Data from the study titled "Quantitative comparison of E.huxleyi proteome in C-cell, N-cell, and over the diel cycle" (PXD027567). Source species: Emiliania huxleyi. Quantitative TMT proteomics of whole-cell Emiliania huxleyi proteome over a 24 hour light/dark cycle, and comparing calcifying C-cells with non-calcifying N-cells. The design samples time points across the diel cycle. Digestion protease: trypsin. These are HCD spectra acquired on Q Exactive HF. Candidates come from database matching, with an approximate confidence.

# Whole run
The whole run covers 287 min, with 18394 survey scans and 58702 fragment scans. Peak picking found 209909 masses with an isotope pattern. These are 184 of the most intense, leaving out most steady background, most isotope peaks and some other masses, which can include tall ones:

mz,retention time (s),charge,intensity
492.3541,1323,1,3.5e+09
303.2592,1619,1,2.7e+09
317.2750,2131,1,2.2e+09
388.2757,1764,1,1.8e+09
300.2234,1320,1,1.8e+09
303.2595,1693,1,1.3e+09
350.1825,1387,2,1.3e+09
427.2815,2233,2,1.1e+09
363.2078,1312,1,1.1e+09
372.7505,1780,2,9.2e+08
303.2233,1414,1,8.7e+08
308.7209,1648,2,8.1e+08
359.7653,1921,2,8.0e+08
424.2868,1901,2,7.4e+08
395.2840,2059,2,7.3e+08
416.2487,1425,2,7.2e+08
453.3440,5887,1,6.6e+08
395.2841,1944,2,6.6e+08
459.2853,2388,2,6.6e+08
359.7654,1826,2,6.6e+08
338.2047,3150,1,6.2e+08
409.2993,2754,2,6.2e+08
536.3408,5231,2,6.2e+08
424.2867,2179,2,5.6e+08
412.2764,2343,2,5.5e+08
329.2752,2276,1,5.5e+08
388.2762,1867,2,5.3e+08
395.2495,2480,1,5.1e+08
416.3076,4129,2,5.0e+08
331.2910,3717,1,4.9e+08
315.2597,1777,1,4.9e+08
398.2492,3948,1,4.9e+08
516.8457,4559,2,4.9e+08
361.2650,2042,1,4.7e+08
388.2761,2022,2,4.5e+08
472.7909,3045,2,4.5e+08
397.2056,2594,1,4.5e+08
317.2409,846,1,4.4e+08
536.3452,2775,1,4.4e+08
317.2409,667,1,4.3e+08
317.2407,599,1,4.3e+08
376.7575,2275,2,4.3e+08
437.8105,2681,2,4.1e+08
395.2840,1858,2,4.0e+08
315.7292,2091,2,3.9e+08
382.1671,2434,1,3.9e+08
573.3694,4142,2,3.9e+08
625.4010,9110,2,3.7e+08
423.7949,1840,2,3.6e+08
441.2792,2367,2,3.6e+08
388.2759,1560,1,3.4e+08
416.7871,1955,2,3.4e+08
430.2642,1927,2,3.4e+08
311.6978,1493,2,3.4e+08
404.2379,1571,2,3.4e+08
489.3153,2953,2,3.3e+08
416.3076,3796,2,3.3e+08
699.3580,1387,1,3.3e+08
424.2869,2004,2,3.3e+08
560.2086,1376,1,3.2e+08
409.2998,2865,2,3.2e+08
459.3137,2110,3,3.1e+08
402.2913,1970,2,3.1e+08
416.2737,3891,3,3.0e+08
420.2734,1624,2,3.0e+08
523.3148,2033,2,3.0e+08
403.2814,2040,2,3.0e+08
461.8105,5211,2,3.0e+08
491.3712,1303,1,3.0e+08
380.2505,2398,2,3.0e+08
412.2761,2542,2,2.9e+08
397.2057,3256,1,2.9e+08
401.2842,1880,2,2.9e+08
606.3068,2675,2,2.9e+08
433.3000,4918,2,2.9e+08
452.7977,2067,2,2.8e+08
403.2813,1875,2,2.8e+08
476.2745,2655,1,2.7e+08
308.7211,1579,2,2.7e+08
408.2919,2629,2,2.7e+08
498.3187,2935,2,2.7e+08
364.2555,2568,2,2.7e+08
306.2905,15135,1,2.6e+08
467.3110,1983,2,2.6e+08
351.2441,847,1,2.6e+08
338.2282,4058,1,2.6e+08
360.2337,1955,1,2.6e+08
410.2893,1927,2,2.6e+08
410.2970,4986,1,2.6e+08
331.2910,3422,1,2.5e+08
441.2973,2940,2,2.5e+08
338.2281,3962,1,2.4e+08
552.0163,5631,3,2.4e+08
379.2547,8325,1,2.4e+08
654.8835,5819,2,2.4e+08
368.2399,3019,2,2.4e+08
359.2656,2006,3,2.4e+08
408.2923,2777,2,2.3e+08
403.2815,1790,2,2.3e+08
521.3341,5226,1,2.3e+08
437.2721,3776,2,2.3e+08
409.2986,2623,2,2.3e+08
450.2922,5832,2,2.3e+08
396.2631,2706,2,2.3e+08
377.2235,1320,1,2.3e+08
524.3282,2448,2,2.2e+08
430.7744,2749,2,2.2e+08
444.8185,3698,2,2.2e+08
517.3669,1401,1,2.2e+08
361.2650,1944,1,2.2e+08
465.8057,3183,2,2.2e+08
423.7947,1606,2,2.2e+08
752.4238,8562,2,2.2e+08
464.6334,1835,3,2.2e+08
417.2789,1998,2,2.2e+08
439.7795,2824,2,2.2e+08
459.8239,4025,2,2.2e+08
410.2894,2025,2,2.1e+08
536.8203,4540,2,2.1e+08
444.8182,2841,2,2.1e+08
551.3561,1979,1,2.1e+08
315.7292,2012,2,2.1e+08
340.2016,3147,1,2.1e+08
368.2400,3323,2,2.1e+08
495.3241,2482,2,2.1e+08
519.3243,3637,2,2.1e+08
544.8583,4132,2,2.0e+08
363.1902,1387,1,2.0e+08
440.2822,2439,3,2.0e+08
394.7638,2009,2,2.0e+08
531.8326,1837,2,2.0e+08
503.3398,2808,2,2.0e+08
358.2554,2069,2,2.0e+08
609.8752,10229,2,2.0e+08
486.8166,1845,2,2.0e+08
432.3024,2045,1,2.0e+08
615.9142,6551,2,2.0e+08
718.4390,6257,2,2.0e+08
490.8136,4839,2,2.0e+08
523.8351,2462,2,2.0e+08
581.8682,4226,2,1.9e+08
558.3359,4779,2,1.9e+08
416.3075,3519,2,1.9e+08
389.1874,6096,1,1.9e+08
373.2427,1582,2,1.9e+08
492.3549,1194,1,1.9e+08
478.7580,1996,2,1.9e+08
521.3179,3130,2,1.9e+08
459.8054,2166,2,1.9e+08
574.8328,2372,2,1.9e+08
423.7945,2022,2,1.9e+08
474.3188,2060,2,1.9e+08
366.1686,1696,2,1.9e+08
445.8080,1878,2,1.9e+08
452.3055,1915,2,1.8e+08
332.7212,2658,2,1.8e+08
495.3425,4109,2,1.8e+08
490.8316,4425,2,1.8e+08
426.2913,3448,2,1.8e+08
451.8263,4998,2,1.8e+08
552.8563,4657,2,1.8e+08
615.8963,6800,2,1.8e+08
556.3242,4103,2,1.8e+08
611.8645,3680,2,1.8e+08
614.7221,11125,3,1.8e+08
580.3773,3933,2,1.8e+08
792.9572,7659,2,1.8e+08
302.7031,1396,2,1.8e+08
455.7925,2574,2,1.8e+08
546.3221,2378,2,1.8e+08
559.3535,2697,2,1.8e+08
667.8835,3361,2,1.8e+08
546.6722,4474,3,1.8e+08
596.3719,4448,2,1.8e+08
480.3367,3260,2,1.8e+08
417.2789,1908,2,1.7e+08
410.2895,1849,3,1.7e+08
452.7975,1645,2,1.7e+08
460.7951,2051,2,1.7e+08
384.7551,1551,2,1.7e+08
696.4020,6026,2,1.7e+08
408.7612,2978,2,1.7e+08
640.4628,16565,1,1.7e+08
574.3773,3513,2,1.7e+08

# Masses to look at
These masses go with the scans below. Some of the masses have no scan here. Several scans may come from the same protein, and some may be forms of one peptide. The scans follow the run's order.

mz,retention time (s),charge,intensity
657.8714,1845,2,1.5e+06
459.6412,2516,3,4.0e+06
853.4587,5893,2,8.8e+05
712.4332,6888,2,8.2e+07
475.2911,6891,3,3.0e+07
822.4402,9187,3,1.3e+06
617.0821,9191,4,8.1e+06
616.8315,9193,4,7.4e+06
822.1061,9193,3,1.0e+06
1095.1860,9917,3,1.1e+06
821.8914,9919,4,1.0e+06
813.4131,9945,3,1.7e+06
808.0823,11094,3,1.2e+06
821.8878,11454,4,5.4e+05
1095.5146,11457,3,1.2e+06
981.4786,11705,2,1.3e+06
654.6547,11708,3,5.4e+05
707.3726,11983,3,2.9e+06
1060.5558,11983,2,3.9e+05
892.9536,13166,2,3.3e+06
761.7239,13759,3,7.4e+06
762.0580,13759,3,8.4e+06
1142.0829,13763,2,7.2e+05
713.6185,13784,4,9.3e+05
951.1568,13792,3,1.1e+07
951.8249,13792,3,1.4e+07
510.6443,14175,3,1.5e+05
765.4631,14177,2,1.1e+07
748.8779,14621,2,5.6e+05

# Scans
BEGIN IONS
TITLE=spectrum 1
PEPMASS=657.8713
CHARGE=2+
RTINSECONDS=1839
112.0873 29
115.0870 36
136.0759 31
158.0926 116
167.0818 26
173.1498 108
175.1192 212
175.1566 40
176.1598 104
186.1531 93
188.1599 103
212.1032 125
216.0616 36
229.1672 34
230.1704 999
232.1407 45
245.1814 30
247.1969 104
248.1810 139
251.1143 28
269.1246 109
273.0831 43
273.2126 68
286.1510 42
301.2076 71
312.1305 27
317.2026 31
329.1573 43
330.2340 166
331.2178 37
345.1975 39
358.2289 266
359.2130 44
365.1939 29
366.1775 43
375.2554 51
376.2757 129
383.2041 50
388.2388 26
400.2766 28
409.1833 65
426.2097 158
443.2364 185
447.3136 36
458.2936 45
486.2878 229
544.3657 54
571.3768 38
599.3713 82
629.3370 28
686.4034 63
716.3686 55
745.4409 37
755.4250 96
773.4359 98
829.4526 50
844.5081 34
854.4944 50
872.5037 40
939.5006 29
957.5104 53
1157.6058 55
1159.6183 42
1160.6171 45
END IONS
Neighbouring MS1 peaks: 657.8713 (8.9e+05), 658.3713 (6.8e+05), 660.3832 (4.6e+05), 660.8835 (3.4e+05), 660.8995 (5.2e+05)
Assignments: 175.1192: y1 +R; 232.1407: y2 +G; 443.2364: y4 +PN; 629.3370: y6 +SV; 716.3686: y7 +S; 829.4526: y8 +L; 957.5104: y9 +Q; 358.2289: b1 +(+229.16)-Q; 486.2878: b2 +Q; 599.3713: b3 +L; 686.4034: b4 +S; 773.4359: b5 +S; 872.5037: b6 +V; 158.0926: y1-NH3; 329.1573: y3-NH3; 426.2097: y4-NH3; 939.5006: y9-H2O; 755.4250: b5-H2O; 854.4944: b6-H2O; 330.2340: a1; 458.2936: a2; 571.3768: a3; 745.4409: a5; 844.5081: a6; 269.1246: int PNG; 112.0873: immonium R-NH3; 230.1704: cleaved tag
Peptide: (+229.16)-QQLSSVPNGR [secure, 99%]
Protein: fructose-bisphosphate aldolase (EMIHUDRAFT_436550, R1E5X1)

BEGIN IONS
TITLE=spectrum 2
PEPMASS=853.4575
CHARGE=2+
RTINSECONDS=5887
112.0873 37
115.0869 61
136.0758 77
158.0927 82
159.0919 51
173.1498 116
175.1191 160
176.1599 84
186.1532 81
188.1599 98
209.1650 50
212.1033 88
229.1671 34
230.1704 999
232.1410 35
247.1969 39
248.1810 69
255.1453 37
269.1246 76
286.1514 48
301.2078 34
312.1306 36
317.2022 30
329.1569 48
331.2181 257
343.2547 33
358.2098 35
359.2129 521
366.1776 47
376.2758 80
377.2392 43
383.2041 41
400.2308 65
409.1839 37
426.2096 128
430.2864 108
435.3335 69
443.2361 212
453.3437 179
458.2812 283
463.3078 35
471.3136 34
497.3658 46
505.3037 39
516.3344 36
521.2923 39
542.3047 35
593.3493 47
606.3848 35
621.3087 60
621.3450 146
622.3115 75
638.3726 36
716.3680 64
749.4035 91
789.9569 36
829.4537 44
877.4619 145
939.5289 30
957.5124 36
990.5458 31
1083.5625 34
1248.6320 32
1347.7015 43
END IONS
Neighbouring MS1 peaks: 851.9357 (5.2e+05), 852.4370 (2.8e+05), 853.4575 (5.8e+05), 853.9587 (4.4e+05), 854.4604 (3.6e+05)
Compared with scan 1, the neutral mass is about 391.17 Da heavier. Shared peaks include that scan's y1, y2, y4, y7, y8 and y9. Moved by the same mass: scan 1's b1 to 749.4035 (b4 here), b2 to 877.4619 (b5 here), b3 to 990.5458 (b6 here).
Assignments: 175.1191: y1 +R; 232.1410: y2 +G; 443.2361: y4 +PN; 542.3047: y5 +V; 716.3680: y7 +SS; 829.4537: y8 +L; 957.5124: y9 +Q; 1248.6320: y11 +YQ; 1347.7015: y12 +V; 359.2129: b1 +(+229.16)-E; 458.2812: b2 +V; 621.3450: b3 +Y; 749.4035: b4 +Q; 877.4619: b5 +Q; 990.5458: b6 +L; 158.0927: y1-NH3; 329.1569: y3-NH3; 426.2096: y4-NH3; 331.2181: a1; 430.2864: a2; 593.3493: a3; 212.1033: int PN; 269.1246: int PNG; 112.0873: immonium R-NH3; 136.0758: immonium Y; 230.1704: cleaved tag
Peptide: (+229.16)-EVYQQLSSVPNGR [secure, 99%]
Protein: fructose-bisphosphate aldolase (EMIHUDRAFT_436550, R1E5X1)

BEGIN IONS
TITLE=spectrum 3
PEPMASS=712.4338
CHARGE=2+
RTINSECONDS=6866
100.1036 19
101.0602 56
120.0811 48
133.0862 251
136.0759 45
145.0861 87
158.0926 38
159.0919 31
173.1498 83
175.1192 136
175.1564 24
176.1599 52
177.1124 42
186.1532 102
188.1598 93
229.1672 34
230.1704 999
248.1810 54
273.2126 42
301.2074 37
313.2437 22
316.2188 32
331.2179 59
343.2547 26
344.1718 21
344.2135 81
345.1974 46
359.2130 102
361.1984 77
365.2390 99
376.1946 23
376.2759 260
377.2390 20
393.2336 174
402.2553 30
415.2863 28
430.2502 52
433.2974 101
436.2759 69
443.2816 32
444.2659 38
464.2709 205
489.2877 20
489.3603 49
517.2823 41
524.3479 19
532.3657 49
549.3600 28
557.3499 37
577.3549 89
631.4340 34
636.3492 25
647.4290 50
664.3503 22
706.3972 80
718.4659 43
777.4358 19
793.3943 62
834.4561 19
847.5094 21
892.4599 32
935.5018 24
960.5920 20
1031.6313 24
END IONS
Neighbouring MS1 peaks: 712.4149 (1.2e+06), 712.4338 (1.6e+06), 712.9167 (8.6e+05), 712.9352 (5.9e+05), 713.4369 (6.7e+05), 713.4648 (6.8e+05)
Assignments: 376.2759: y1 +K(+229.16); 489.3603: y2 +I; 647.4290: y4 +GT; 718.4659: y5 +A; 847.5094: y6 +E; 960.5920: y7 +I; 1031.6313: y8 +A; 393.2336: b1 +(+229.16)-Y; 464.2709: b2 +A; 577.3549: b3 +I; 706.3972: b4 +E; 777.4358: b5 +A; 834.4561: b6 +G; 935.5018: b7 +T; 365.2390: a1; 436.2759: a2; 549.3600: a3; 136.0759: immonium Y; 230.1704: cleaved tag
Peptide: (+229.16)-YAIEAGTIK(+229.16) [secure, 99%]
Protein: fructose-bisphosphate aldolase (EMIHUDRAFT_436550, R1E5X1)

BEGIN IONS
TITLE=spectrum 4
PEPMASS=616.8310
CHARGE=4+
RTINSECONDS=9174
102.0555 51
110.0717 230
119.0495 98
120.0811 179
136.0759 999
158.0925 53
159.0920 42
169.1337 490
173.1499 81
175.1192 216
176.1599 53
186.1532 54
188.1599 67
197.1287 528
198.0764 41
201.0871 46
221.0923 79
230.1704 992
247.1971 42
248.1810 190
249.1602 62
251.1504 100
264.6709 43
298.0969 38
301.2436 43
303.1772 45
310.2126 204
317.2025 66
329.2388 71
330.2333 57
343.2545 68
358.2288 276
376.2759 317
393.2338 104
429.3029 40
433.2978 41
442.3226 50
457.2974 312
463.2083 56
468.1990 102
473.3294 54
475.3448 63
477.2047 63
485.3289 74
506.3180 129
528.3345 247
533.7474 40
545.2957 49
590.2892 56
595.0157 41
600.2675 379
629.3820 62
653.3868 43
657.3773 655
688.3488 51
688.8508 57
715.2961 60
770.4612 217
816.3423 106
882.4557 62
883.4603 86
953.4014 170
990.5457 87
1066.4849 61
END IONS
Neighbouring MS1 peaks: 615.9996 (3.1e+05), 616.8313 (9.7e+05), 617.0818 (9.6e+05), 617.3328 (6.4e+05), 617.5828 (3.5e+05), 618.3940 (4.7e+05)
Assignments: 175.1192: y1 +R; 303.1772: y2 +Q; 463.2083: y3 +C(+57.02); 600.2675: y4 +H; 715.2961: y5 +D; 816.3423: y6 +T; 953.4014: y7 +H; 477.2047: y7^2; 1066.4849: y8 +L; 533.7474: y8^2; 590.2892: y9^2 +I; 688.3488: y11^2 +PV; 358.2288: b1 +(+229.16)-Q; 457.2974: b2 +V; 528.3345: b3 +A; 657.3773: b4 +E; 770.4612: b5 +L; 990.5457: b7 +YG; 158.0925: y1-NH3; 468.1990: y7-H2O^2; 330.2333: a1; 429.3029: a2; 629.3820: a4; 169.1337: int VP-CO; 197.1287: int VP; 201.0871: int AE; 221.0923: int YG; 251.1504: int LH; 298.0969: int HC(+57.02); 310.2126: int PVI; 102.0555: immonium E; 110.0717: immonium H; 136.0759: immonium Y; 230.1704: cleaved tag; 688.8508: y11^2 iso1
Peptide: (+229.16)-QVAELYGVPVILHTDHC(+57.02)QR [secure, 99%]
Protein: fructose-bisphosphate aldolase (EMIHUDRAFT_436550, R1E5X1)

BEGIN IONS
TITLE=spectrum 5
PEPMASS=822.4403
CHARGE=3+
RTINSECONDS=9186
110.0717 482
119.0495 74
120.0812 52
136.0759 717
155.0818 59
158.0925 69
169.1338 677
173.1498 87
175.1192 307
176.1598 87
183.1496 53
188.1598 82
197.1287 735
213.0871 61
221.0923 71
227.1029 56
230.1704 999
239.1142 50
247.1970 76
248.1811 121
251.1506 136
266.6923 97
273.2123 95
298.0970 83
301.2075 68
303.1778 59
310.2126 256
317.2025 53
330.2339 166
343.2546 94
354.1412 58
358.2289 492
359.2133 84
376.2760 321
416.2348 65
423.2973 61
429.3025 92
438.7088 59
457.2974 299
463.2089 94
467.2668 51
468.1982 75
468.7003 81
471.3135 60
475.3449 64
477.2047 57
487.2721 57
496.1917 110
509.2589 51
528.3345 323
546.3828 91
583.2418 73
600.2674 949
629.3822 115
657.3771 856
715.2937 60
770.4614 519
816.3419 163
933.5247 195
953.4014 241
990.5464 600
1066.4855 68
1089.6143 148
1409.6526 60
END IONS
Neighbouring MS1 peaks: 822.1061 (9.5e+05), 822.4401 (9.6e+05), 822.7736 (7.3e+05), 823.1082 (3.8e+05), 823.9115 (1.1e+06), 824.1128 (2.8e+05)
Assignments: 175.1192: y1 +R; 303.1778: y2 +Q; 463.2089: y3 +C(+57.02); 600.2674: y4 +H; 715.2937: y5 +D; 816.3419: y6 +T; 953.4014: y7 +H; 477.2047: y7^2; 1066.4855: y8 +L; 358.2289: b1 +(+229.16)-Q; 457.2974: b2 +V; 528.3345: b3 +A; 657.3771: b4 +E; 770.4614: b5 +L; 933.5247: b6 +Y; 990.5464: b7 +G; 1089.6143: b8 +V; 158.0925: y1-NH3; 583.2418: y4-NH3; 468.1982: y7-H2O^2; 330.2339: a1; 429.3025: a2; 629.3822: a4; 169.1338: int VP-CO; 197.1287: int VP; 221.0923: int YG; 239.1142: int HT; 251.1506: int LH; 298.0970: int HC(+57.02); 310.2126: int PVI; 354.1412: int HTD; 423.2973: int PVIL; 110.0717: immonium H; 136.0759: immonium Y; 230.1704: cleaved tag; 468.7003: y7-H2O^2 iso1
Peptide: (+229.16)-QVAELYGVPVILHTDHC(+57.02)QR via the M+1 peak [secure, 99%]
Protein: fructose-bisphosphate aldolase (EMIHUDRAFT_436550, R1E5X1)

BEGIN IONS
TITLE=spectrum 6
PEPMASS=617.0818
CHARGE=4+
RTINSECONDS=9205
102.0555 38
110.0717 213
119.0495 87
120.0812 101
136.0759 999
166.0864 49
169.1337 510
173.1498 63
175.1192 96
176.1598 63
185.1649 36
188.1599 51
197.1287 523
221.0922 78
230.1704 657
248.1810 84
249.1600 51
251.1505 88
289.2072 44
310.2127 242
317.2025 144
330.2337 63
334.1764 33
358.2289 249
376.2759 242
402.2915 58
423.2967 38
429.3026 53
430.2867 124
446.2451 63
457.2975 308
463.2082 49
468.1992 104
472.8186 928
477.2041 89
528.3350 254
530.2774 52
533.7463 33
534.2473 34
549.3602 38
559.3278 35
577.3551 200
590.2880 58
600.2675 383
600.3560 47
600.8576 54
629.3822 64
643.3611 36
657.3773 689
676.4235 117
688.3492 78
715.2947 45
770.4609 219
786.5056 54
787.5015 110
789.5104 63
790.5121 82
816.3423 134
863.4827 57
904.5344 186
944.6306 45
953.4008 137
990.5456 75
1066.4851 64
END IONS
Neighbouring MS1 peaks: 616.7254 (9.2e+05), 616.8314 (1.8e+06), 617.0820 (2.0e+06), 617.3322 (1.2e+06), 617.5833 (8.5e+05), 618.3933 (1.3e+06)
Assignments: 175.1192: y1 +R; 463.2082: y3 +C(+57.02)Q; 600.2675: y4 +H; 715.2947: y5 +D; 816.3423: y6 +T; 953.4008: y7 +H; 477.2041: y7^2; 1066.4851: y8 +L; 533.7463: y8^2; 590.2880: y9^2 +I; 688.3492: y11^2 +PV; 358.2289: b1 +(+229.16)-Q; 457.2975: b2 +V; 528.3350: b3 +A; 657.3773: b4 +E; 770.4609: b5 +L; 990.5456: b7 +YG; 468.1992: y7-H2O^2; 330.2337: a1; 429.3026: a2; 629.3822: a4; 169.1337: int VP-CO; 197.1287: int VP; 221.0922: int YG; 251.1505: int LH; 310.2127: int PVI; 334.1764: int LYG; 423.2967: int PVIL; 102.0555: immonium E; 110.0717: immonium H; 136.0759: immonium Y; 230.1704: cleaved tag; 534.2473: y8^2 iso1
Peptide: (+229.16)-QVAELYGVPVILHTDHC(+57.02)QR via the M+1 peak [secure, 99%]
Protein: fructose-bisphosphate aldolase (EMIHUDRAFT_436550, R1E5X1)

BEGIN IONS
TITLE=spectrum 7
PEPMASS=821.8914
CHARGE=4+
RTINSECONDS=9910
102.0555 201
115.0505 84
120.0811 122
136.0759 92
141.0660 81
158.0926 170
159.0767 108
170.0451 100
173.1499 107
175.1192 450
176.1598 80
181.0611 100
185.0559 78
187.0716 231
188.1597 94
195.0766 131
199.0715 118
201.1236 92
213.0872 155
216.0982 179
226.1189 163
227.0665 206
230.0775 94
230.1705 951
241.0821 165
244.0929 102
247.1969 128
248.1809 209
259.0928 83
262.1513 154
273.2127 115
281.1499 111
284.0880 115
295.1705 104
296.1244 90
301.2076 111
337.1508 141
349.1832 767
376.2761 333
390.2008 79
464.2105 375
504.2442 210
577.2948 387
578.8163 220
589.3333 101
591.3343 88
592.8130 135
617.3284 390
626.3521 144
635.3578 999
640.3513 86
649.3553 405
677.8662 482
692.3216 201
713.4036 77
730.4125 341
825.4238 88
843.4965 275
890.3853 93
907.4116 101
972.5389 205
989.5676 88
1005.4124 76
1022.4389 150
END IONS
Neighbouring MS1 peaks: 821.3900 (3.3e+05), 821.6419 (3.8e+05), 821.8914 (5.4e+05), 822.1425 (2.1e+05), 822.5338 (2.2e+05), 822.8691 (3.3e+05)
Assignments: 175.1192: y1 +R; 262.1513: y2 +S; 349.1832: y3 +S; 464.2105: y4 +D; 577.2948: y5 +I; 692.3216: y6 +D; 907.4116: y8 +NT; 1022.4389: y9 +D; 390.2008: b1 +(+229.16)-C(+57.02); 504.2442: b2 +N; 617.3284: b3 +I; 730.4125: b4 +L; 843.4965: b5 +L; 972.5389: b6 +E; 158.0926: y1-NH3; 890.3853: y8-NH3; 1005.4124: y9-NH3; 589.3333: a3; 216.0982: int TGG; 244.0929: int GGE; 102.0555: immonium E; 230.1705: cleaved tag
Peptide: (+229.16)-C(+57.02)NILLEM(+15.99)ELGVTGGEEDGVDNTDIDSSR via the M+1 peak [probable, 90%]
Protein: fructose-bisphosphate aldolase (EMIHUDRAFT_436550, R1E5X1)

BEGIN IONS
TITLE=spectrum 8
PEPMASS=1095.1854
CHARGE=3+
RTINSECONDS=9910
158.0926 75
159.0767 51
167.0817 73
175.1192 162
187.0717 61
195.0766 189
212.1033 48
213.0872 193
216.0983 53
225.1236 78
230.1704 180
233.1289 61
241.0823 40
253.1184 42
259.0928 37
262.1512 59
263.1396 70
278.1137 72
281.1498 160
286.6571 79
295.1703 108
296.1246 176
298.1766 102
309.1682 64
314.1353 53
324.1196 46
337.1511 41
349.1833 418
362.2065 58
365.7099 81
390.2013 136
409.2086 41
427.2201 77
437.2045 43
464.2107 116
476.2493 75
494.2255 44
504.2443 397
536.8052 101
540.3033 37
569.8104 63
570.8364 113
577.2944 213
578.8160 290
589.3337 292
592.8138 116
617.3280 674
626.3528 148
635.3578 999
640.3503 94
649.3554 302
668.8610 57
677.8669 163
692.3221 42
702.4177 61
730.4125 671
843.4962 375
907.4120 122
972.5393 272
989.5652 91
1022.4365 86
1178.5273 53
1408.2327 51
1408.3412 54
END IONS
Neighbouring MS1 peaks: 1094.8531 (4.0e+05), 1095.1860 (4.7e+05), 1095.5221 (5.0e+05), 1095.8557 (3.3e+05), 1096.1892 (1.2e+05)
Assignments: 175.1192: y1 +R; 262.1512: y2 +S; 349.1833: y3 +S; 464.2107: y4 +D; 577.2944: y5 +I; 692.3221: y6 +D; 907.4120: y8 +NT; 1022.4365: y9 +D; 1178.5273: y11 +GV; 390.2013: b1 +(+229.16)-C(+57.02); 504.2443: b2 +N; 617.3280: b3 +I; 730.4125: b4 +L; 843.4962: b5 +L; 972.5393: b6 +E; 158.0926: y1-NH3; 362.2065: a1; 476.2493: a2; 589.3337: a3; 702.4177: a4; 159.0767: int TG; 187.0717: int GE; 216.0983: int NT; 241.0823: int EE-H2O; 259.0928: int EE; 230.1704: cleaved tag
Peptide: (+229.16)-C(+57.02)NILLEM(+15.99)ELGVTGGEEDGVDNTDIDSSR [probable, 90%]
Protein: fructose-bisphosphate aldolase (EMIHUDRAFT_436550, R1E5X1)

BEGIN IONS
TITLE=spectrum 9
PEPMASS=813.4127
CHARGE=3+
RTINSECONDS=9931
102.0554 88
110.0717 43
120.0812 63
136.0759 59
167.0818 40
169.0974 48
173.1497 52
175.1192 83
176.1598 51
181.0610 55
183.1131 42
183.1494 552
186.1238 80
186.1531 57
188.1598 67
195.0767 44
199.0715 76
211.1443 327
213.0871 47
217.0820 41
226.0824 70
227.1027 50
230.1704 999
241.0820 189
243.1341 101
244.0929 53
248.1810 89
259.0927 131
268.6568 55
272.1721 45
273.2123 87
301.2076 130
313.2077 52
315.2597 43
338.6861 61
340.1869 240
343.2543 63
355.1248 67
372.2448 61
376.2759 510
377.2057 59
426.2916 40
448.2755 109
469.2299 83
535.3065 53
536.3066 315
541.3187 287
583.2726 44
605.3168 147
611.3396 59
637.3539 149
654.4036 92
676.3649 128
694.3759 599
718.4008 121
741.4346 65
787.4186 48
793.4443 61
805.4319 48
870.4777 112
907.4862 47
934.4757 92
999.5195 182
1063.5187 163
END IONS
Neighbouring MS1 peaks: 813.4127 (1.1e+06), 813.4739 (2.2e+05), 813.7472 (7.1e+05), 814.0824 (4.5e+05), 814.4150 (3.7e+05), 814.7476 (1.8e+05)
Assignments: 376.2759: y1 +K(+229.16); 536.3066: y2 +C(+57.02); 268.6568: y2^2; 637.3539: y3 +T; 694.3759: y4 +G; 793.4443: y5 +V; 907.4862: y6 +N; 377.2057: b1 +(+229.16)-M(+15.99); 605.3168: b3 +LD; 718.4008: b4 +L; 805.4319: b5 +S; 934.4757: b6 +E; 1063.5187: b7 +E; 676.3649: y4-H2O; 338.6861: y4-H2O^2; 426.2916: b2-CH4SO; 541.3187: b3-CH4SO; 654.4036: b4-CH4SO; 741.4346: b5-CH4SO; 787.4186: b5-H2O; 870.4777: b6-CH4SO; 999.5195: b7-CH4SO; 340.1869: int EPL; 469.2299: int EEPL; 583.2726: int PLEEN; 102.0554: immonium E; 230.1704: cleaved tag
Peptide: (+229.16)-M(+15.99)LDLSEEPLEENVGTC(+57.02)K(+229.16) [secure, 99%]
Protein: fructose-bisphosphate aldolase (EMIHUDRAFT_436550, R1E5X1)

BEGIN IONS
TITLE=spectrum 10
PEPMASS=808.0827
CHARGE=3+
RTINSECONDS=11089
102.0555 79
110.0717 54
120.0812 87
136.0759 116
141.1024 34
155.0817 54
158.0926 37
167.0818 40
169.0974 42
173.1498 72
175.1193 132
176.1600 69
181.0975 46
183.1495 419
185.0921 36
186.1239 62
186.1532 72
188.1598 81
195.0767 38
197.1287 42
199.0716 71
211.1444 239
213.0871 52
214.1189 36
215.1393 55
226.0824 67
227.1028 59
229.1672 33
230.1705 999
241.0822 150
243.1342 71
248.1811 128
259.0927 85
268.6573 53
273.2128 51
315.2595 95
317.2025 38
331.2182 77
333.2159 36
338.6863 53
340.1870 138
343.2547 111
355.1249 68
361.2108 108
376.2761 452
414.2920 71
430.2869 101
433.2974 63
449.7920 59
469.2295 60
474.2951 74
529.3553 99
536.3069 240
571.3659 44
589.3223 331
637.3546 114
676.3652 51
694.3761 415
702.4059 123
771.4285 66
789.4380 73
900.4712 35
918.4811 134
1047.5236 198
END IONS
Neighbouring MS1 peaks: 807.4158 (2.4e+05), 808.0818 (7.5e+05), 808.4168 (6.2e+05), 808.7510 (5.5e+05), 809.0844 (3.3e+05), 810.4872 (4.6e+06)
Relative to scan 9, this peptide measures about 15.99 Da lighter. Shared peaks include that scan's y1, y2, y2^2, y3 and y4. Shifted by that mass: that scan's b1 to 361.2108, b3 to 589.3223, b4 to 702.4059, b5 to 789.4380, b6 to 918.4811.
Assignments: 376.2761: y1 +K(+229.16); 536.3069: y2 +C(+57.02); 268.6573: y2^2; 637.3546: y3 +T; 694.3761: y4 +G; 361.2108: b1 +(+229.16)-M; 474.2951: b2 +L; 589.3223: b3 +D; 702.4059: b4 +L; 789.4380: b5 +S; 918.4811: b6 +E; 1047.5236: b7 +E; 676.3652: y4-H2O; 338.6863: y4-H2O^2; 771.4285: b5-H2O; 900.4712: b6-H2O; 333.2159: a1; 340.1870: int EPL; 469.2295: int EEPL; 102.0555: immonium E; 230.1705: cleaved tag
Peptide: (+229.16)-MLDLSEEPLEENVGTC(+57.02)K(+229.16) [secure, 99%]
Protein: fructose-bisphosphate aldolase (EMIHUDRAFT_436550, R1E5X1)

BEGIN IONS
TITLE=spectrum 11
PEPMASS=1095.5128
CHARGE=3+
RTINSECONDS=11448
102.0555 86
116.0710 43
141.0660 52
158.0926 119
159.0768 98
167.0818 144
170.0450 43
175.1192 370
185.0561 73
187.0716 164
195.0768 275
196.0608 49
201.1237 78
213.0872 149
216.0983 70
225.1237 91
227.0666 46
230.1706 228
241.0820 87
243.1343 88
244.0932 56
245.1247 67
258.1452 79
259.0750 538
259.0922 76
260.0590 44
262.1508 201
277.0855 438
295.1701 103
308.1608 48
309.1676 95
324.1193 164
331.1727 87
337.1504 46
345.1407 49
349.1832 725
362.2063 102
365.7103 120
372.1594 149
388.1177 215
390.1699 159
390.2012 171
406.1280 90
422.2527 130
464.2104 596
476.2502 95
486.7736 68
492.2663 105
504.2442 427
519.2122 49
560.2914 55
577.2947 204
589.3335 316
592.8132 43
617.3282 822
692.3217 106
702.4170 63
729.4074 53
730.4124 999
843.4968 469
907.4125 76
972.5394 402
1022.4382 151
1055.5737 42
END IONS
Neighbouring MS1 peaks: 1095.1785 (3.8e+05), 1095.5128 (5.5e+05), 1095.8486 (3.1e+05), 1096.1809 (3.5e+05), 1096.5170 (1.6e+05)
Assignments: 175.1192: y1 +R; 262.1508: y2 +S; 349.1832: y3 +S; 464.2104: y4 +D; 577.2947: y5 +I; 692.3217: y6 +D; 907.4125: y8 +NT; 1022.4382: y9 +D; 390.2012: b1 +(+229.16)-C(+57.02); 504.2442: b2 +N; 617.3282: b3 +I; 730.4124: b4 +L; 843.4968: b5 +L; 972.5394: b6 +E; 158.0926: y1-NH3; 245.1247: y2-NH3; 331.1727: y3-H2O; 1055.5737: b7-CH4SO; 362.2063: a1; 476.2502: a2; 589.3335: a3; 702.4170: a4; 141.0660: int TG-H2O; 159.0768: int TG; 187.0716: int GE; 201.1237: int VT; 216.0983: int NT; 225.1237: int LE-H2O; 241.0820: int EE-H2O; 243.1343: int LE; 244.0932: int GGE; 258.1452: int GVT; 259.0750: int EM(+15.99)-H2O; 259.0922: int EE; 277.0855: int EM(+15.99); 345.1407: int TGGE; 372.1594: int LEM(+15.99)-H2O; 388.1177: int EM(+15.99)E-H2O; 390.1699: int LEM(+15.99); 406.1280: int EM(+15.99)E; 519.2122: int LEM(+15.99)E; 102.0555: immonium E; 230.1706: cleaved tag
Peptide: (+229.16)-C(+57.02)NILLEM(+15.99)ELGVTGGEEDGVDNTDIDSSR via the M+1 peak [secure, 99%]
Protein: fructose-bisphosphate aldolase (EMIHUDRAFT_436550, R1E5X1)

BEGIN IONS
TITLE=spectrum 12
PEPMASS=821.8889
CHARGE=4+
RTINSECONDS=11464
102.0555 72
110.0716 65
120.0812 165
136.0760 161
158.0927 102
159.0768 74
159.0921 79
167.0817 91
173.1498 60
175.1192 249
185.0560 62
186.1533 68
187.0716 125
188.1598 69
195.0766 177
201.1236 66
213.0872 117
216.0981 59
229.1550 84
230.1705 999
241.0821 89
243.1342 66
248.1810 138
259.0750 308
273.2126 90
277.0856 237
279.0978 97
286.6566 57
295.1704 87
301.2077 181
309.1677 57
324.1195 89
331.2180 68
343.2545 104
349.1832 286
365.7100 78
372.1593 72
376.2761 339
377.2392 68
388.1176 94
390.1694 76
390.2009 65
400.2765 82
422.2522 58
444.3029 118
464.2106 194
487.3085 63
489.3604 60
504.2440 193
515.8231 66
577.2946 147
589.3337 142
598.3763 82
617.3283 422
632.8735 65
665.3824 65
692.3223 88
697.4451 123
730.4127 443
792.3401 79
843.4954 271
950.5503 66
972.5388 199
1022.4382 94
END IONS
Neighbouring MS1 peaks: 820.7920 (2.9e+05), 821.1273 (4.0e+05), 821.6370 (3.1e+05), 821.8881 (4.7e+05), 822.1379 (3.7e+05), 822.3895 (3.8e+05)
Assignments: 175.1192: y1 +R; 349.1832: y3 +SS; 464.2106: y4 +D; 577.2946: y5 +I; 692.3223: y6 +D; 1022.4382: y9 +DNT; 390.2009: b1 +(+229.16)-C(+57.02); 504.2440: b2 +N; 617.3283: b3 +I; 730.4127: b4 +L; 843.4954: b5 +L; 972.5388: b6 +E; 158.0927: y1-NH3; 589.3337: a3; 216.0981: int TGG; 372.1593: int LEM(+15.99)-H2O; 390.1694: int LEM(+15.99); 102.0555: immonium E; 230.1705: cleaved tag
Peptide: (+229.16)-C(+57.02)NILLEM(+15.99)ELGVTGGEEDGVDNTDIDSSR via the M+1 peak [probable, 90%]
Protein: fructose-bisphosphate aldolase (EMIHUDRAFT_436550, R1E5X1)

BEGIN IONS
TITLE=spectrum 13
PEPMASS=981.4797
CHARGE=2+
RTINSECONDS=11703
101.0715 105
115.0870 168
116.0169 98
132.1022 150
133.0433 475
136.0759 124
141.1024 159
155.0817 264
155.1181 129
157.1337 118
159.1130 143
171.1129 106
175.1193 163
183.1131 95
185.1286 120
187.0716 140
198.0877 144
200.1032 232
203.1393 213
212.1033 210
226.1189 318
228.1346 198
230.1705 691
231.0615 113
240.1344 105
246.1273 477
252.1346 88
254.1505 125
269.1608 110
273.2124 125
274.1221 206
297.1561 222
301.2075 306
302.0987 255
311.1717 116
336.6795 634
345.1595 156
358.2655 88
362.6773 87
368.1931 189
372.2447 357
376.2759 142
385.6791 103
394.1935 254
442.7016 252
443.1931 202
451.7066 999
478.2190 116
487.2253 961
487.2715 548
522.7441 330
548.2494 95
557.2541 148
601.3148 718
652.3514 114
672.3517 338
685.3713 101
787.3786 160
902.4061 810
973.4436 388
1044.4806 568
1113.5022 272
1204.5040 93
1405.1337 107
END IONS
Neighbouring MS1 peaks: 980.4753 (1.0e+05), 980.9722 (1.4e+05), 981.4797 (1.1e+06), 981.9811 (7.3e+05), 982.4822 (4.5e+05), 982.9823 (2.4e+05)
Assignments: 132.1022: y1 +L; 203.1393: y2 +A; 301.2075: b1 +(+229.16)-A; 372.2447: b2 +A; 487.2715: b3 +D; 601.3148: b4 +N; 672.3517: b5 +A; 787.3786: b6 +D; 902.4061: b7 +D; 973.4436: b8 +A; 1044.4806: b9 +A; 1204.5040: b10 +C(+57.02); 185.1286: y2-H2O; 273.2124: a1; 200.1032: int AGA; 228.1346: int VAG; 302.0987: int ADD; 345.1595: int AC(+57.02)I; 133.0433: immonium C(cam); 230.1705: cleaved tag
Peptide: (+229.16)-AADNADDAAC(+57.02)IAGSVAGAL [secure, 99%]
Protein: fructose-bisphosphate aldolase (EMIHUDRAFT_436550, R1E5X1)

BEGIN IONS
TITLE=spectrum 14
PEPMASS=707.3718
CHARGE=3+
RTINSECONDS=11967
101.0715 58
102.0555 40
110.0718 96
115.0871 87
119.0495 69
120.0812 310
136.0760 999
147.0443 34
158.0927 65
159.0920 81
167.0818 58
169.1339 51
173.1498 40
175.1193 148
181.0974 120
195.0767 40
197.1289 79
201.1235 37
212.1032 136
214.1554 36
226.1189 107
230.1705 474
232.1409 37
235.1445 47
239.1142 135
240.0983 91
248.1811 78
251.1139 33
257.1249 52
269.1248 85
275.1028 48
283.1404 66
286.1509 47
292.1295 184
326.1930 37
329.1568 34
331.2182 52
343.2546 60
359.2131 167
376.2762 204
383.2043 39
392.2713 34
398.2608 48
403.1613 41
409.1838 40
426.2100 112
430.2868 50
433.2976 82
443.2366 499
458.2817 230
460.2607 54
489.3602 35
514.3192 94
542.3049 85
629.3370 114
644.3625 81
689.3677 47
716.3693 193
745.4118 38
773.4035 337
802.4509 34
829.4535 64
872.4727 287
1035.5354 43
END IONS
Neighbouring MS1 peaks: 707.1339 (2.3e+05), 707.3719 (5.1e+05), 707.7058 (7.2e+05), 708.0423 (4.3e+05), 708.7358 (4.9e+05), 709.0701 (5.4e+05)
Against scan 2, the neutral mass is about 414.19 Da heavier. Recurring here: that scan's b1, b2, y1, y2, y4, y5, y7 and y8. Moved by the same mass: that scan's b3 to 1035.5354 (b6 here).
Assignments: 175.1193: y1 +R; 232.1409: y2 +G; 443.2366: y4 +PN; 542.3049: y5 +V; 629.3370: y6 +S; 716.3693: y7 +S; 829.4535: y8 +L; 359.2131: b1 +(+229.16)-E; 458.2817: b2 +V; 644.3625: b3 +W; 773.4035: b4 +E; 872.4727: b5 +V; 1035.5354: b6 +Y; 158.0927: y1-NH3; 329.1568: y3-NH3; 426.2100: y4-NH3; 331.2182: a1; 430.2868: a2; 745.4118: a4; 169.1339: int VP-CO; 197.1289: int VP; 201.1235: int LS; 212.1032: int PN; 257.1249: int QQ; 269.1248: int PNG; 292.1295: int YQ; 101.0715: immonium Q; 102.0555: immonium E; 136.0760: immonium Y; 159.0920: immonium W; 230.1705: cleaved tag
Peptide: (+229.16)-EVWEVYQQLSSVPNGR [secure, 99%]
Protein: fructose-bisphosphate aldolase (EMIHUDRAFT_436550, R1E5X1)

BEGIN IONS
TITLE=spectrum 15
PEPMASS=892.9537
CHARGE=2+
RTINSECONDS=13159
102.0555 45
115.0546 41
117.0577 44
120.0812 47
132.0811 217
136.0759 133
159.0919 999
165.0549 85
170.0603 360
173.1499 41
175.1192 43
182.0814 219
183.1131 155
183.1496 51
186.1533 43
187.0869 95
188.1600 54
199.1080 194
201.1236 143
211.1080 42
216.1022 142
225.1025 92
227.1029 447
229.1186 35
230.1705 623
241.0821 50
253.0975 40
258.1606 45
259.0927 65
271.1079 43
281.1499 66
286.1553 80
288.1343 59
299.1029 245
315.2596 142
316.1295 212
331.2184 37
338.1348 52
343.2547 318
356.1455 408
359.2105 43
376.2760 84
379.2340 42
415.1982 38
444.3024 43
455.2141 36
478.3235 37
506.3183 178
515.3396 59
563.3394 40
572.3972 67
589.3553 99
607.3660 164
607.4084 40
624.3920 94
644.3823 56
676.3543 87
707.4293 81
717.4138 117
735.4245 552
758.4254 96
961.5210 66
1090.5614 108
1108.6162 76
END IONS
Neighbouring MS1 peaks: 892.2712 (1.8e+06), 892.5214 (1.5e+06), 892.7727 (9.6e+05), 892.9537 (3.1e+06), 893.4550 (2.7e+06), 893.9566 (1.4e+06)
Assignments: 182.0814: y1 +Y; 281.1499: y2 +V; 343.2547: b1 +(+229.16)-L; 506.3183: b2 +Y; 607.3660: b3 +T; 735.4245: b4 +Q; 961.5210: b6 +PE; 1090.5614: b7 +E; 589.3553: b3-H2O; 717.4138: b4-H2O; 315.2596: a1; 478.3235: a2; 707.4293: a4; 338.1348: int PEE-H2O; 356.1455: int PEE; 415.1982: int EVW; 455.2141: int PEEV; 102.0555: immonium E; 136.0759: immonium Y; 159.0919: immonium W; 230.1705: cleaved tag
Peptide: (+229.16)-LYTQPEEVWEVY [secure, 99%]
Protein: fructose-bisphosphate aldolase (EMIHUDRAFT_436550, R1E5X1)

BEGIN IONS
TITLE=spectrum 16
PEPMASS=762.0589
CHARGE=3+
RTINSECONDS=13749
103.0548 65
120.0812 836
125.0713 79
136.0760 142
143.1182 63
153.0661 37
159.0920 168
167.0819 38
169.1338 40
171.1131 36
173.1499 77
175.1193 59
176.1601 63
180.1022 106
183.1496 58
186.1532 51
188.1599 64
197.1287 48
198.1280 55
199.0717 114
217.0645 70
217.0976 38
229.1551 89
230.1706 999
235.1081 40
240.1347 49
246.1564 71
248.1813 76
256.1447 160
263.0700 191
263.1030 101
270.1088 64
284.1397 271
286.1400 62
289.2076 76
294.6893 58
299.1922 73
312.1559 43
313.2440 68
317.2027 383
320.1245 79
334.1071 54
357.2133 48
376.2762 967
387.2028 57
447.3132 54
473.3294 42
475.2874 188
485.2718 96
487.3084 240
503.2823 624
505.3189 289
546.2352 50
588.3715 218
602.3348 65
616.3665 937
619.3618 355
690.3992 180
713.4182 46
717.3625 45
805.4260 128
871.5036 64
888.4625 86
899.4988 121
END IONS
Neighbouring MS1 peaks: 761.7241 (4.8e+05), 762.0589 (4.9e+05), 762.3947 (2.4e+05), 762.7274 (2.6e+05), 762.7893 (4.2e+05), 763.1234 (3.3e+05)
Assignments: 376.2762: y1 +K(+229.16); 505.3189: y2 +E; 619.3618: y3 +N; 690.3992: y4 +A; 805.4260: y5 +D; 317.2027: b1 +(+229.16)-S; 503.2823: b2 +W; 616.3665: b3 +L; 713.4182: b4 +P; 899.4988: b5 +W; 487.3084: y2-H2O; 602.3348: y3-NH3; 888.4625: y6-CH4SO; 485.2718: b2-H2O; 289.2076: a1; 475.2874: a2; 588.3715: a3; 871.5036: a5; 143.1182: int GL-CO; 171.1131: int GL; 235.1081: int FD-CO; 256.1447: int PW-CO; 263.0700: int M(+15.99)D; 263.1030: int FD; 284.1397: int PW; 286.1400: int DGL; 320.1245: int FDG; 334.1071: int M(+15.99)DA; 546.2352: int PWFD; 120.0812: immonium F; 159.0920: immonium W; 230.1706: cleaved tag
Peptide: (+229.16)-SWLPWFDGLM(+15.99)DANEK(+229.16) via the M+1 peak [secure, 99%]
Protein: fructose-bisphosphate aldolase (EMIHUDRAFT_436550, R1E5X1)

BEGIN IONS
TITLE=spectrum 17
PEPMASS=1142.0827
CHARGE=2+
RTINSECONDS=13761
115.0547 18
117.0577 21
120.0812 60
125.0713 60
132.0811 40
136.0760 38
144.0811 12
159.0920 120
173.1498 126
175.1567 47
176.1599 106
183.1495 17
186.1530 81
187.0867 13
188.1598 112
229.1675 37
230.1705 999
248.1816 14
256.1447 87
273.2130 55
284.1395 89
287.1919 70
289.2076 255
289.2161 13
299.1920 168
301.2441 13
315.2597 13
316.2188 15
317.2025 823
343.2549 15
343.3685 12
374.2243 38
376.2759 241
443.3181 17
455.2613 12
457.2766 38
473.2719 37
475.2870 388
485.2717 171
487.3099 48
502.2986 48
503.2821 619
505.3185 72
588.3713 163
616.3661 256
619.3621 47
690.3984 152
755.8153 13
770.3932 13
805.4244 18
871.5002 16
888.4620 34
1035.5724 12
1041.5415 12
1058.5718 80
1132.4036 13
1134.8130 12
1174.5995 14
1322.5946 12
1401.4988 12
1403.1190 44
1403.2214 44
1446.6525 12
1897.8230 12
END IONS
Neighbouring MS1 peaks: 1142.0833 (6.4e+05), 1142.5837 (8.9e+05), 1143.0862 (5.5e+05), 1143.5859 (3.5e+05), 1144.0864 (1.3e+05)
Assignments: 376.2759: y1 +K(+229.16); 505.3185: y2 +E; 619.3621: y3 +N; 690.3984: y4 +A; 805.4244: y5 +D; 317.2025: b1 +(+229.16)-S; 503.2821: b2 +W; 616.3661: b3 +L; 487.3099: y2-H2O; 888.4620: y6-CH4SO; 1058.5718: y8-CH4SO; 485.2717: b2-H2O; 289.2076: a1; 475.2870: a2; 588.3713: a3; 256.1447: int PW-CO; 284.1395: int PW; 120.0812: immonium F; 159.0920: immonium W; 230.1705: cleaved tag
Peptide: (+229.16)-SWLPWFDGLM(+15.99)DANEK(+229.16) [probable, 95%]
Protein: fructose-bisphosphate aldolase (EMIHUDRAFT_436550, R1E5X1)

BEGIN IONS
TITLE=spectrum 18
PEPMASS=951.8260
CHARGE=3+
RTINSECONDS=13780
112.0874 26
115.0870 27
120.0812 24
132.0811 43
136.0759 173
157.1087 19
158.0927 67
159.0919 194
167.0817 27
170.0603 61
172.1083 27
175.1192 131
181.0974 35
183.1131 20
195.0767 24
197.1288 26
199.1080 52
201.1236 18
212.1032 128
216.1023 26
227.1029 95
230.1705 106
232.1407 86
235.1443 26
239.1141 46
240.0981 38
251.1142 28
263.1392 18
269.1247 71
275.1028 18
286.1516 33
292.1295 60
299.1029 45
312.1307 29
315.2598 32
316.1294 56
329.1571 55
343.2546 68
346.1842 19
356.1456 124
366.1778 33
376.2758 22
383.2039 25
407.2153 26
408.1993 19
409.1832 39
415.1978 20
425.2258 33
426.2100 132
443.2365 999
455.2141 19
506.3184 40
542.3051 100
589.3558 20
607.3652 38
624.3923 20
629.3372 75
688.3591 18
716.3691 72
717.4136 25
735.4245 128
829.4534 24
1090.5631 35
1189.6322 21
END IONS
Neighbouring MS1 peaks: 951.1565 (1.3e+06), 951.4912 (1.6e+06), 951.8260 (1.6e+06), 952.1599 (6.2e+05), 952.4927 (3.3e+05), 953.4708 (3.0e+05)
Assignments: 175.1192: y1 +R; 232.1407: y2 +G; 346.1842: y3 +N; 443.2365: y4 +P; 542.3051: y5 +V; 629.3372: y6 +S; 716.3691: y7 +S; 829.4534: y8 +L; 343.2546: b1 +(+229.16)-L; 506.3184: b2 +Y; 607.3652: b3 +T; 735.4245: b4 +Q; 1090.5631: b7 +PEE; 1189.6322: b8 +V; 157.1087: y1-H2O; 158.0927: y1-NH3; 329.1571: y3-NH3; 425.2258: y4-H2O; 426.2100: y4-NH3; 589.3558: b3-H2O; 717.4136: b4-H2O; 315.2598: a1; 183.1131: int LS-H2O; 197.1288: int VP; 199.1080: int PE-CO; 201.1236: int LS; 212.1032: int PN; 227.1029: int PE; 235.1443: int VY-CO; 263.1392: int VY; 269.1247: int PNG; 292.1295: int YQ; 316.1294: int WE; 356.1456: int PEE; 415.1978: int EVW; 455.2141: int PEEV; 112.0874: immonium R-NH3; 136.0759: immonium Y; 159.0919: immonium W; 230.1705: cleaved tag
Peptide: (+229.16)-LYTQPEEVWEVYQQLSSVPNGR via the M+2 peak [secure, 99%]
Protein: fructose-bisphosphate aldolase (EMIHUDRAFT_436550, R1E5X1)

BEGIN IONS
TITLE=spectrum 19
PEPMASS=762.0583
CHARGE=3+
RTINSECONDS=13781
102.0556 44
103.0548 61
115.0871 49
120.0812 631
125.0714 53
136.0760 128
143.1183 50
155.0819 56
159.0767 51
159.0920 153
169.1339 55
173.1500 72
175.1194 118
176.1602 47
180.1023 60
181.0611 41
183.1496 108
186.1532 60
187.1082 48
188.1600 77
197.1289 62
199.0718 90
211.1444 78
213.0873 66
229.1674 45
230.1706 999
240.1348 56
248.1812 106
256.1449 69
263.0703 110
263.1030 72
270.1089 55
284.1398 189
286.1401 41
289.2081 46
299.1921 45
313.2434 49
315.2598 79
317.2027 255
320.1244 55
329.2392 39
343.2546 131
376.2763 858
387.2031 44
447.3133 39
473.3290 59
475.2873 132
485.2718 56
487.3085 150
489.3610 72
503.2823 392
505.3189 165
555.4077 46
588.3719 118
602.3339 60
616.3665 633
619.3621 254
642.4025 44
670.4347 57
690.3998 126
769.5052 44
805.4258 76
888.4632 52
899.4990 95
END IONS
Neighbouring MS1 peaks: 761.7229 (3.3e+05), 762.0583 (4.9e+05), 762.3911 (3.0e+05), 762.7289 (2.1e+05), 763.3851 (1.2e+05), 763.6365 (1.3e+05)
Assignments: 376.2763: y1 +K(+229.16); 505.3189: y2 +E; 619.3621: y3 +N; 690.3998: y4 +A; 805.4258: y5 +D; 317.2027: b1 +(+229.16)-S; 503.2823: b2 +W; 616.3665: b3 +L; 899.4990: b5 +PW; 487.3085: y2-H2O; 602.3339: y3-NH3; 888.4632: y6-CH4SO; 485.2718: b2-H2O; 289.2081: a1; 475.2873: a2; 588.3719: a3; 183.1496: int LP-CO; 211.1444: int LP; 256.1449: int PW-CO; 263.0703: int M(+15.99)D; 263.1030: int FD; 284.1398: int PW; 286.1401: int DGL; 320.1244: int FDG; 102.0556: immonium E; 120.0812: immonium F; 159.0920: immonium W; 230.1706: cleaved tag
Peptide: (+229.16)-SWLPWFDGLM(+15.99)DANEK(+229.16) via the M+1 peak [secure, 99%]
Protein: fructose-bisphosphate aldolase (EMIHUDRAFT_436550, R1E5X1)

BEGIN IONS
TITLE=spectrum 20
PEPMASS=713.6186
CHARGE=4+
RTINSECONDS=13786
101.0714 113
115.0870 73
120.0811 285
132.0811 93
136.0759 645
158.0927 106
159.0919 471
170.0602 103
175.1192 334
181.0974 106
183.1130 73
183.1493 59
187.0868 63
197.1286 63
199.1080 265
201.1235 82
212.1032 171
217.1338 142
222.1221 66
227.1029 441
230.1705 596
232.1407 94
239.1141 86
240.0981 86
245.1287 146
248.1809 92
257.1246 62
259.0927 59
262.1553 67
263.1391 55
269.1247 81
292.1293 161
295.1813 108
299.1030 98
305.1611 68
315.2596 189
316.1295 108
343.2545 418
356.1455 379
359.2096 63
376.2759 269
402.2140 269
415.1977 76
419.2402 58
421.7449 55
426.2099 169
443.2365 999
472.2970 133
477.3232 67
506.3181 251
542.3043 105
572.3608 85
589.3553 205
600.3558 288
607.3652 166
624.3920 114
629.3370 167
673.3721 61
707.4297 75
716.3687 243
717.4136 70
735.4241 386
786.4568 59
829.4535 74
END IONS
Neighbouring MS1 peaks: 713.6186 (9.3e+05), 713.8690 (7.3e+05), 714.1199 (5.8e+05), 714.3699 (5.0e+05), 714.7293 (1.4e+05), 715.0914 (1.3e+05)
Against scan 14, the neutral mass is about 731.35 Da heavier. Shared peaks include that scan's y1, y2, y4, y5, y6, y7 and y8.
Assignments: 175.1192: y1 +R; 232.1407: y2 +G; 443.2365: y4 +PN; 222.1221: y4^2; 542.3043: y5 +V; 629.3370: y6 +S; 716.3687: y7 +S; 829.4535: y8 +L; 343.2545: b1 +(+229.16)-L; 506.3181: b2 +Y; 607.3652: b3 +T; 735.4241: b4 +Q; 158.0927: y1-NH3; 426.2099: y4-NH3; 589.3553: b3-H2O; 717.4136: b4-H2O; 315.2596: a1; 707.4297: a4; 183.1130: int LS-H2O; 197.1286: int VP; 199.1080: int PE-CO; 201.1235: int LS; 212.1032: int PN; 227.1029: int PE; 257.1246: int QQ; 259.0927: int EE; 263.1391: int VY; 269.1247: int PNG; 292.1293: int YQ; 316.1295: int WE; 356.1455: int PEE; 415.1977: int EVW; 101.0714: immonium Q; 136.0759: immonium Y; 159.0919: immonium W; 230.1705: cleaved tag
Peptide: (+229.16)-LYTQPEEVWEVYQQLSSVPNGR [secure, 99%]
Protein: fructose-bisphosphate aldolase (EMIHUDRAFT_436550, R1E5X1)

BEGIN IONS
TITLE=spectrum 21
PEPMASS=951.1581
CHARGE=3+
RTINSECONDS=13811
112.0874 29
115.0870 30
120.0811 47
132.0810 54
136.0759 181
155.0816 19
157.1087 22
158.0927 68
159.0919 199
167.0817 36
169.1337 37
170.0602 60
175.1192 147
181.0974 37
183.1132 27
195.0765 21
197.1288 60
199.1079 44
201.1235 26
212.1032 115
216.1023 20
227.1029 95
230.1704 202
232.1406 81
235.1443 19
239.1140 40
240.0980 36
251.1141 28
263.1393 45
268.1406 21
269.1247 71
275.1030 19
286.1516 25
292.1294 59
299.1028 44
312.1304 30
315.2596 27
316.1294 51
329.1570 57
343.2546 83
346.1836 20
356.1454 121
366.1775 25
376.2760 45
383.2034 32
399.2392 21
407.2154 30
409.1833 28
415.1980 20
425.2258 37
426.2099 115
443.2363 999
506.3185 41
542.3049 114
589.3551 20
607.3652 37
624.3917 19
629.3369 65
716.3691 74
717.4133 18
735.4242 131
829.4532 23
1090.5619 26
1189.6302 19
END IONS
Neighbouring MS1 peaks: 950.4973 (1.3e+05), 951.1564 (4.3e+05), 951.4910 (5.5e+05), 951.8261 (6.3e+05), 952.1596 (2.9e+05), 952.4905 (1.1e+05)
The same neutral mass as scan 20, in a different charge state and at about the same time. Recurring here: that scan's b4, y1, y2, y4, y5, y6, y7 and y8.
Assignments: 175.1192: y1 +R; 232.1406: y2 +G; 346.1836: y3 +N; 443.2363: y4 +P; 542.3049: y5 +V; 629.3369: y6 +S; 716.3691: y7 +S; 829.4532: y8 +L; 343.2546: b1 +(+229.16)-L; 506.3185: b2 +Y; 607.3652: b3 +T; 735.4242: b4 +Q; 1090.5619: b7 +PEE; 1189.6302: b8 +V; 157.1087: y1-H2O; 158.0927: y1-NH3; 329.1570: y3-NH3; 425.2258: y4-H2O; 426.2099: y4-NH3; 263.1393: y5-NH3^2; 589.3551: b3-H2O; 717.4133: b4-H2O; 315.2596: a1; 169.1337: int VP-CO; 183.1132: int LS-H2O; 197.1288: int VP; 199.1079: int PE-CO; 201.1235: int LS; 212.1032: int PN; 227.1029: int PE; 269.1247: int PNG; 292.1294: int YQ; 316.1294: int WE; 356.1454: int PEE; 415.1980: int EVW; 112.0874: immonium R-NH3; 136.0759: immonium Y; 159.0919: immonium W; 230.1704: cleaved tag
Peptide: (+229.16)-LYTQPEEVWEVYQQLSSVPNGR [secure, 99%]
Protein: fructose-bisphosphate aldolase (EMIHUDRAFT_436550, R1E5X1)

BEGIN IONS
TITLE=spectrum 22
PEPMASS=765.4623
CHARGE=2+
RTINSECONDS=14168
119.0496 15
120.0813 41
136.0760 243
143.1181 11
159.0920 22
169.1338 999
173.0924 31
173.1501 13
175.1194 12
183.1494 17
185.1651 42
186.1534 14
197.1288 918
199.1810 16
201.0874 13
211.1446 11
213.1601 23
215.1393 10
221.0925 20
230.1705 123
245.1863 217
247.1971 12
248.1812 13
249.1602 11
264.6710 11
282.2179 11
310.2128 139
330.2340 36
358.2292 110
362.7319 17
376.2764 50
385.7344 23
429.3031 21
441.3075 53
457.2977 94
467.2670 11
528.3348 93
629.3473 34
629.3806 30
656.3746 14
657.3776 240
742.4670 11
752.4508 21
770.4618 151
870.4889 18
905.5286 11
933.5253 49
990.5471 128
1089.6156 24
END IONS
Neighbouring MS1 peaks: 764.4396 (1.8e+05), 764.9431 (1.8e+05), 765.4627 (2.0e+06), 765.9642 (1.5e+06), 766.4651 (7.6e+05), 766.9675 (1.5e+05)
Against scan 4, this peptide measures about 934.38 Da lighter. Recurring here: that scan's b1, b2, b3, b4, b5 and b7.
Assignments: 245.1863: y2 +IL; 441.3075: y4 +PV; 358.2292: b1 +(+229.16)-Q; 457.2977: b2 +V; 528.3348: b3 +A; 657.3776: b4 +E; 770.4618: b5 +L; 933.5253: b6 +Y; 990.5471: b7 +G; 1089.6156: b8 +V; 752.4508: b5-H2O; 330.2340: a1; 429.3031: a2; 629.3806: a4; 742.4670: a5; 905.5286: a6; 310.2128: int PVI; 136.0760: immonium Y; 230.1705: cleaved tag
Peptide: (+229.16)-QVAELYGVPVIL [secure, 99%]
Protein: fructose-bisphosphate aldolase (EMIHUDRAFT_436550, R1E5X1)

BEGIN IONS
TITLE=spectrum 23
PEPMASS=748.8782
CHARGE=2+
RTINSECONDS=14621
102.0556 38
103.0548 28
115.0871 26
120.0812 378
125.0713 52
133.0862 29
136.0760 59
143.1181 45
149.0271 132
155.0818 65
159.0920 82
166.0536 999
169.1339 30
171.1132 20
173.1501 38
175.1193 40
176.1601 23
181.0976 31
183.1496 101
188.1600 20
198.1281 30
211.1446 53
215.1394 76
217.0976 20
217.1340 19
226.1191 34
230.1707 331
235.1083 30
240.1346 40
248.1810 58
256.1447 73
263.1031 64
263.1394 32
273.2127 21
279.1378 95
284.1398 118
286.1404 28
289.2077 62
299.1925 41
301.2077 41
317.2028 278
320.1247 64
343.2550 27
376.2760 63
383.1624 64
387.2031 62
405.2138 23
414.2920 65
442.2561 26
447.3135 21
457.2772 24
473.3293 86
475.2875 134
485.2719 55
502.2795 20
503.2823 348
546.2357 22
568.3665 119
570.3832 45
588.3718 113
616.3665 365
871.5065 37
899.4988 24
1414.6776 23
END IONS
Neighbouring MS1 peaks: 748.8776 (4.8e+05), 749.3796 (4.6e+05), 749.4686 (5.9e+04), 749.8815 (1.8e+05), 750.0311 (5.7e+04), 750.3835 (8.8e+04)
Compared with scan 17, the neutral mass is about 786.41 Da lighter. Recurring here: scan 17's b1, b2 and b3.
Assignments: 166.0536: y1 +M(+15.99); 279.1378: y2 +L; 317.2028: b1 +(+229.16)-S; 503.2823: b2 +W; 616.3665: b3 +L; 899.4988: b5 +PW; 102.0556: y1-CH4SO; 215.1394: y2-CH4SO; 485.2719: b2-H2O; 289.2077: a1; 475.2875: a2; 588.3718: a3; 871.5065: a5; 143.1181: int GL-CO; 171.1132: int GL; 183.1496: int LP-CO; 211.1446: int LP; 235.1083: int FD-CO; 256.1447: int PW-CO; 263.1031: int FD; 284.1398: int PW; 286.1404: int DGL; 320.1247: int FDG; 546.2357: int PWFD; 120.0812: immonium F; 159.0920: immonium W; 230.1707: cleaved tag
Peptide: (+229.16)-SWLPWFDGLM(+15.99) [secure, 99%]
Protein: fructose-bisphosphate aldolase (EMIHUDRAFT_436550, R1E5X1)

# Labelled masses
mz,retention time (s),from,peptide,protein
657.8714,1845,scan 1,(+229.16)-QQLSSVPNGR,fructose-bisphosphate aldolase (R1E5X1)
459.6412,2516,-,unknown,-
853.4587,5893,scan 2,(+229.16)-EVYQQLSSVPNGR,fructose-bisphosphate aldolase (R1E5X1)
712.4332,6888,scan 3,(+229.16)-YAIEAGTIK(+229.16),fructose-bisphosphate aldolase (R1E5X1)
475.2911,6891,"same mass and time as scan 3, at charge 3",(+229.16)-YAIEAGTIK(+229.16),fructose-bisphosphate aldolase (R1E5X1)
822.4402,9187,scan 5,(+229.16)-QVAELYGVPVILHTDHC(+57.02)QR via the M+1 peak,fructose-bisphosphate aldolase (R1E5X1)
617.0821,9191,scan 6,(+229.16)-QVAELYGVPVILHTDHC(+57.02)QR via the M+1 peak,fructose-bisphosphate aldolase (R1E5X1)
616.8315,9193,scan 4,(+229.16)-QVAELYGVPVILHTDHC(+57.02)QR,fructose-bisphosphate aldolase (R1E5X1)
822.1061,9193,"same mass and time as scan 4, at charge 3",(+229.16)-QVAELYGVPVILHTDHC(+57.02)QR,fructose-bisphosphate aldolase (R1E5X1)
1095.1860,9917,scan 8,(+229.16)-C(+57.02)NILLEM(+15.99)ELGVTGGEEDGVDNTDIDSSR,fructose-bisphosphate aldolase (R1E5X1)
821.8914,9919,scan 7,(+229.16)-C(+57.02)NILLEM(+15.99)ELGVTGGEEDGVDNTDIDSSR via the M+1 peak,fructose-bisphosphate aldolase (R1E5X1)
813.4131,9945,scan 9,(+229.16)-M(+15.99)LDLSEEPLEENVGTC(+57.02)K(+229.16),fructose-bisphosphate aldolase (R1E5X1)
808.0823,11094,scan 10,(+229.16)-MLDLSEEPLEENVGTC(+57.02)K(+229.16),fructose-bisphosphate aldolase (R1E5X1)
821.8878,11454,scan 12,(+229.16)-C(+57.02)NILLEM(+15.99)ELGVTGGEEDGVDNTDIDSSR via the M+1 peak,fructose-bisphosphate aldolase (R1E5X1)
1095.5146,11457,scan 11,(+229.16)-C(+57.02)NILLEM(+15.99)ELGVTGGEEDGVDNTDIDSSR via the M+1 peak,fructose-bisphosphate aldolase (R1E5X1)
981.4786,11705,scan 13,(+229.16)-AADNADDAAC(+57.02)IAGSVAGAL,fructose-bisphosphate aldolase (R1E5X1)
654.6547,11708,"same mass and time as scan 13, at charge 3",(+229.16)-AADNADDAAC(+57.02)IAGSVAGAL,fructose-bisphosphate aldolase (R1E5X1)
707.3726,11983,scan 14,(+229.16)-EVWEVYQQLSSVPNGR,fructose-bisphosphate aldolase (R1E5X1)
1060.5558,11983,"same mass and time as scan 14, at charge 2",(+229.16)-EVWEVYQQLSSVPNGR,fructose-bisphosphate aldolase (R1E5X1)
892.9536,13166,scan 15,(+229.16)-LYTQPEEVWEVY,fructose-bisphosphate aldolase (R1E5X1)
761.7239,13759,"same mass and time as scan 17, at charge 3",(+229.16)-SWLPWFDGLM(+15.99)DANEK(+229.16),fructose-bisphosphate aldolase (R1E5X1)
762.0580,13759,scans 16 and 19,(+229.16)-SWLPWFDGLM(+15.99)DANEK(+229.16) via the M+1 peak,fructose-bisphosphate aldolase (R1E5X1)
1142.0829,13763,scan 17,(+229.16)-SWLPWFDGLM(+15.99)DANEK(+229.16),fructose-bisphosphate aldolase (R1E5X1)
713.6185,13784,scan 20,(+229.16)-LYTQPEEVWEVYQQLSSVPNGR,fructose-bisphosphate aldolase (R1E5X1)
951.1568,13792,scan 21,(+229.16)-LYTQPEEVWEVYQQLSSVPNGR,fructose-bisphosphate aldolase (R1E5X1)
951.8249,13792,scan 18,(+229.16)-LYTQPEEVWEVYQQLSSVPNGR via the M+2 peak,fructose-bisphosphate aldolase (R1E5X1)
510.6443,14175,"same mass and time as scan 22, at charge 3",(+229.16)-QVAELYGVPVIL,fructose-bisphosphate aldolase (R1E5X1)
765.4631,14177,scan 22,(+229.16)-QVAELYGVPVIL,fructose-bisphosphate aldolase (R1E5X1)
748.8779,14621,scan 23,(+229.16)-SWLPWFDGLM(+15.99),fructose-bisphosphate aldolase (R1E5X1)

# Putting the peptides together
- Scans 1, 2, 3, 4, 5, 6, 7, 8, 9, 10, 11, 12, 13, 14, 15, 16, 17, 18, 19, 20, 21, 22 and 23: 13 peptides of fructose-bisphosphate aldolase (EMIHUDRAFT_436550, R1E5X1). These scans cover residues 100-118, 122-155, 169-185, 194-243 and 305-313 of its 391 residues.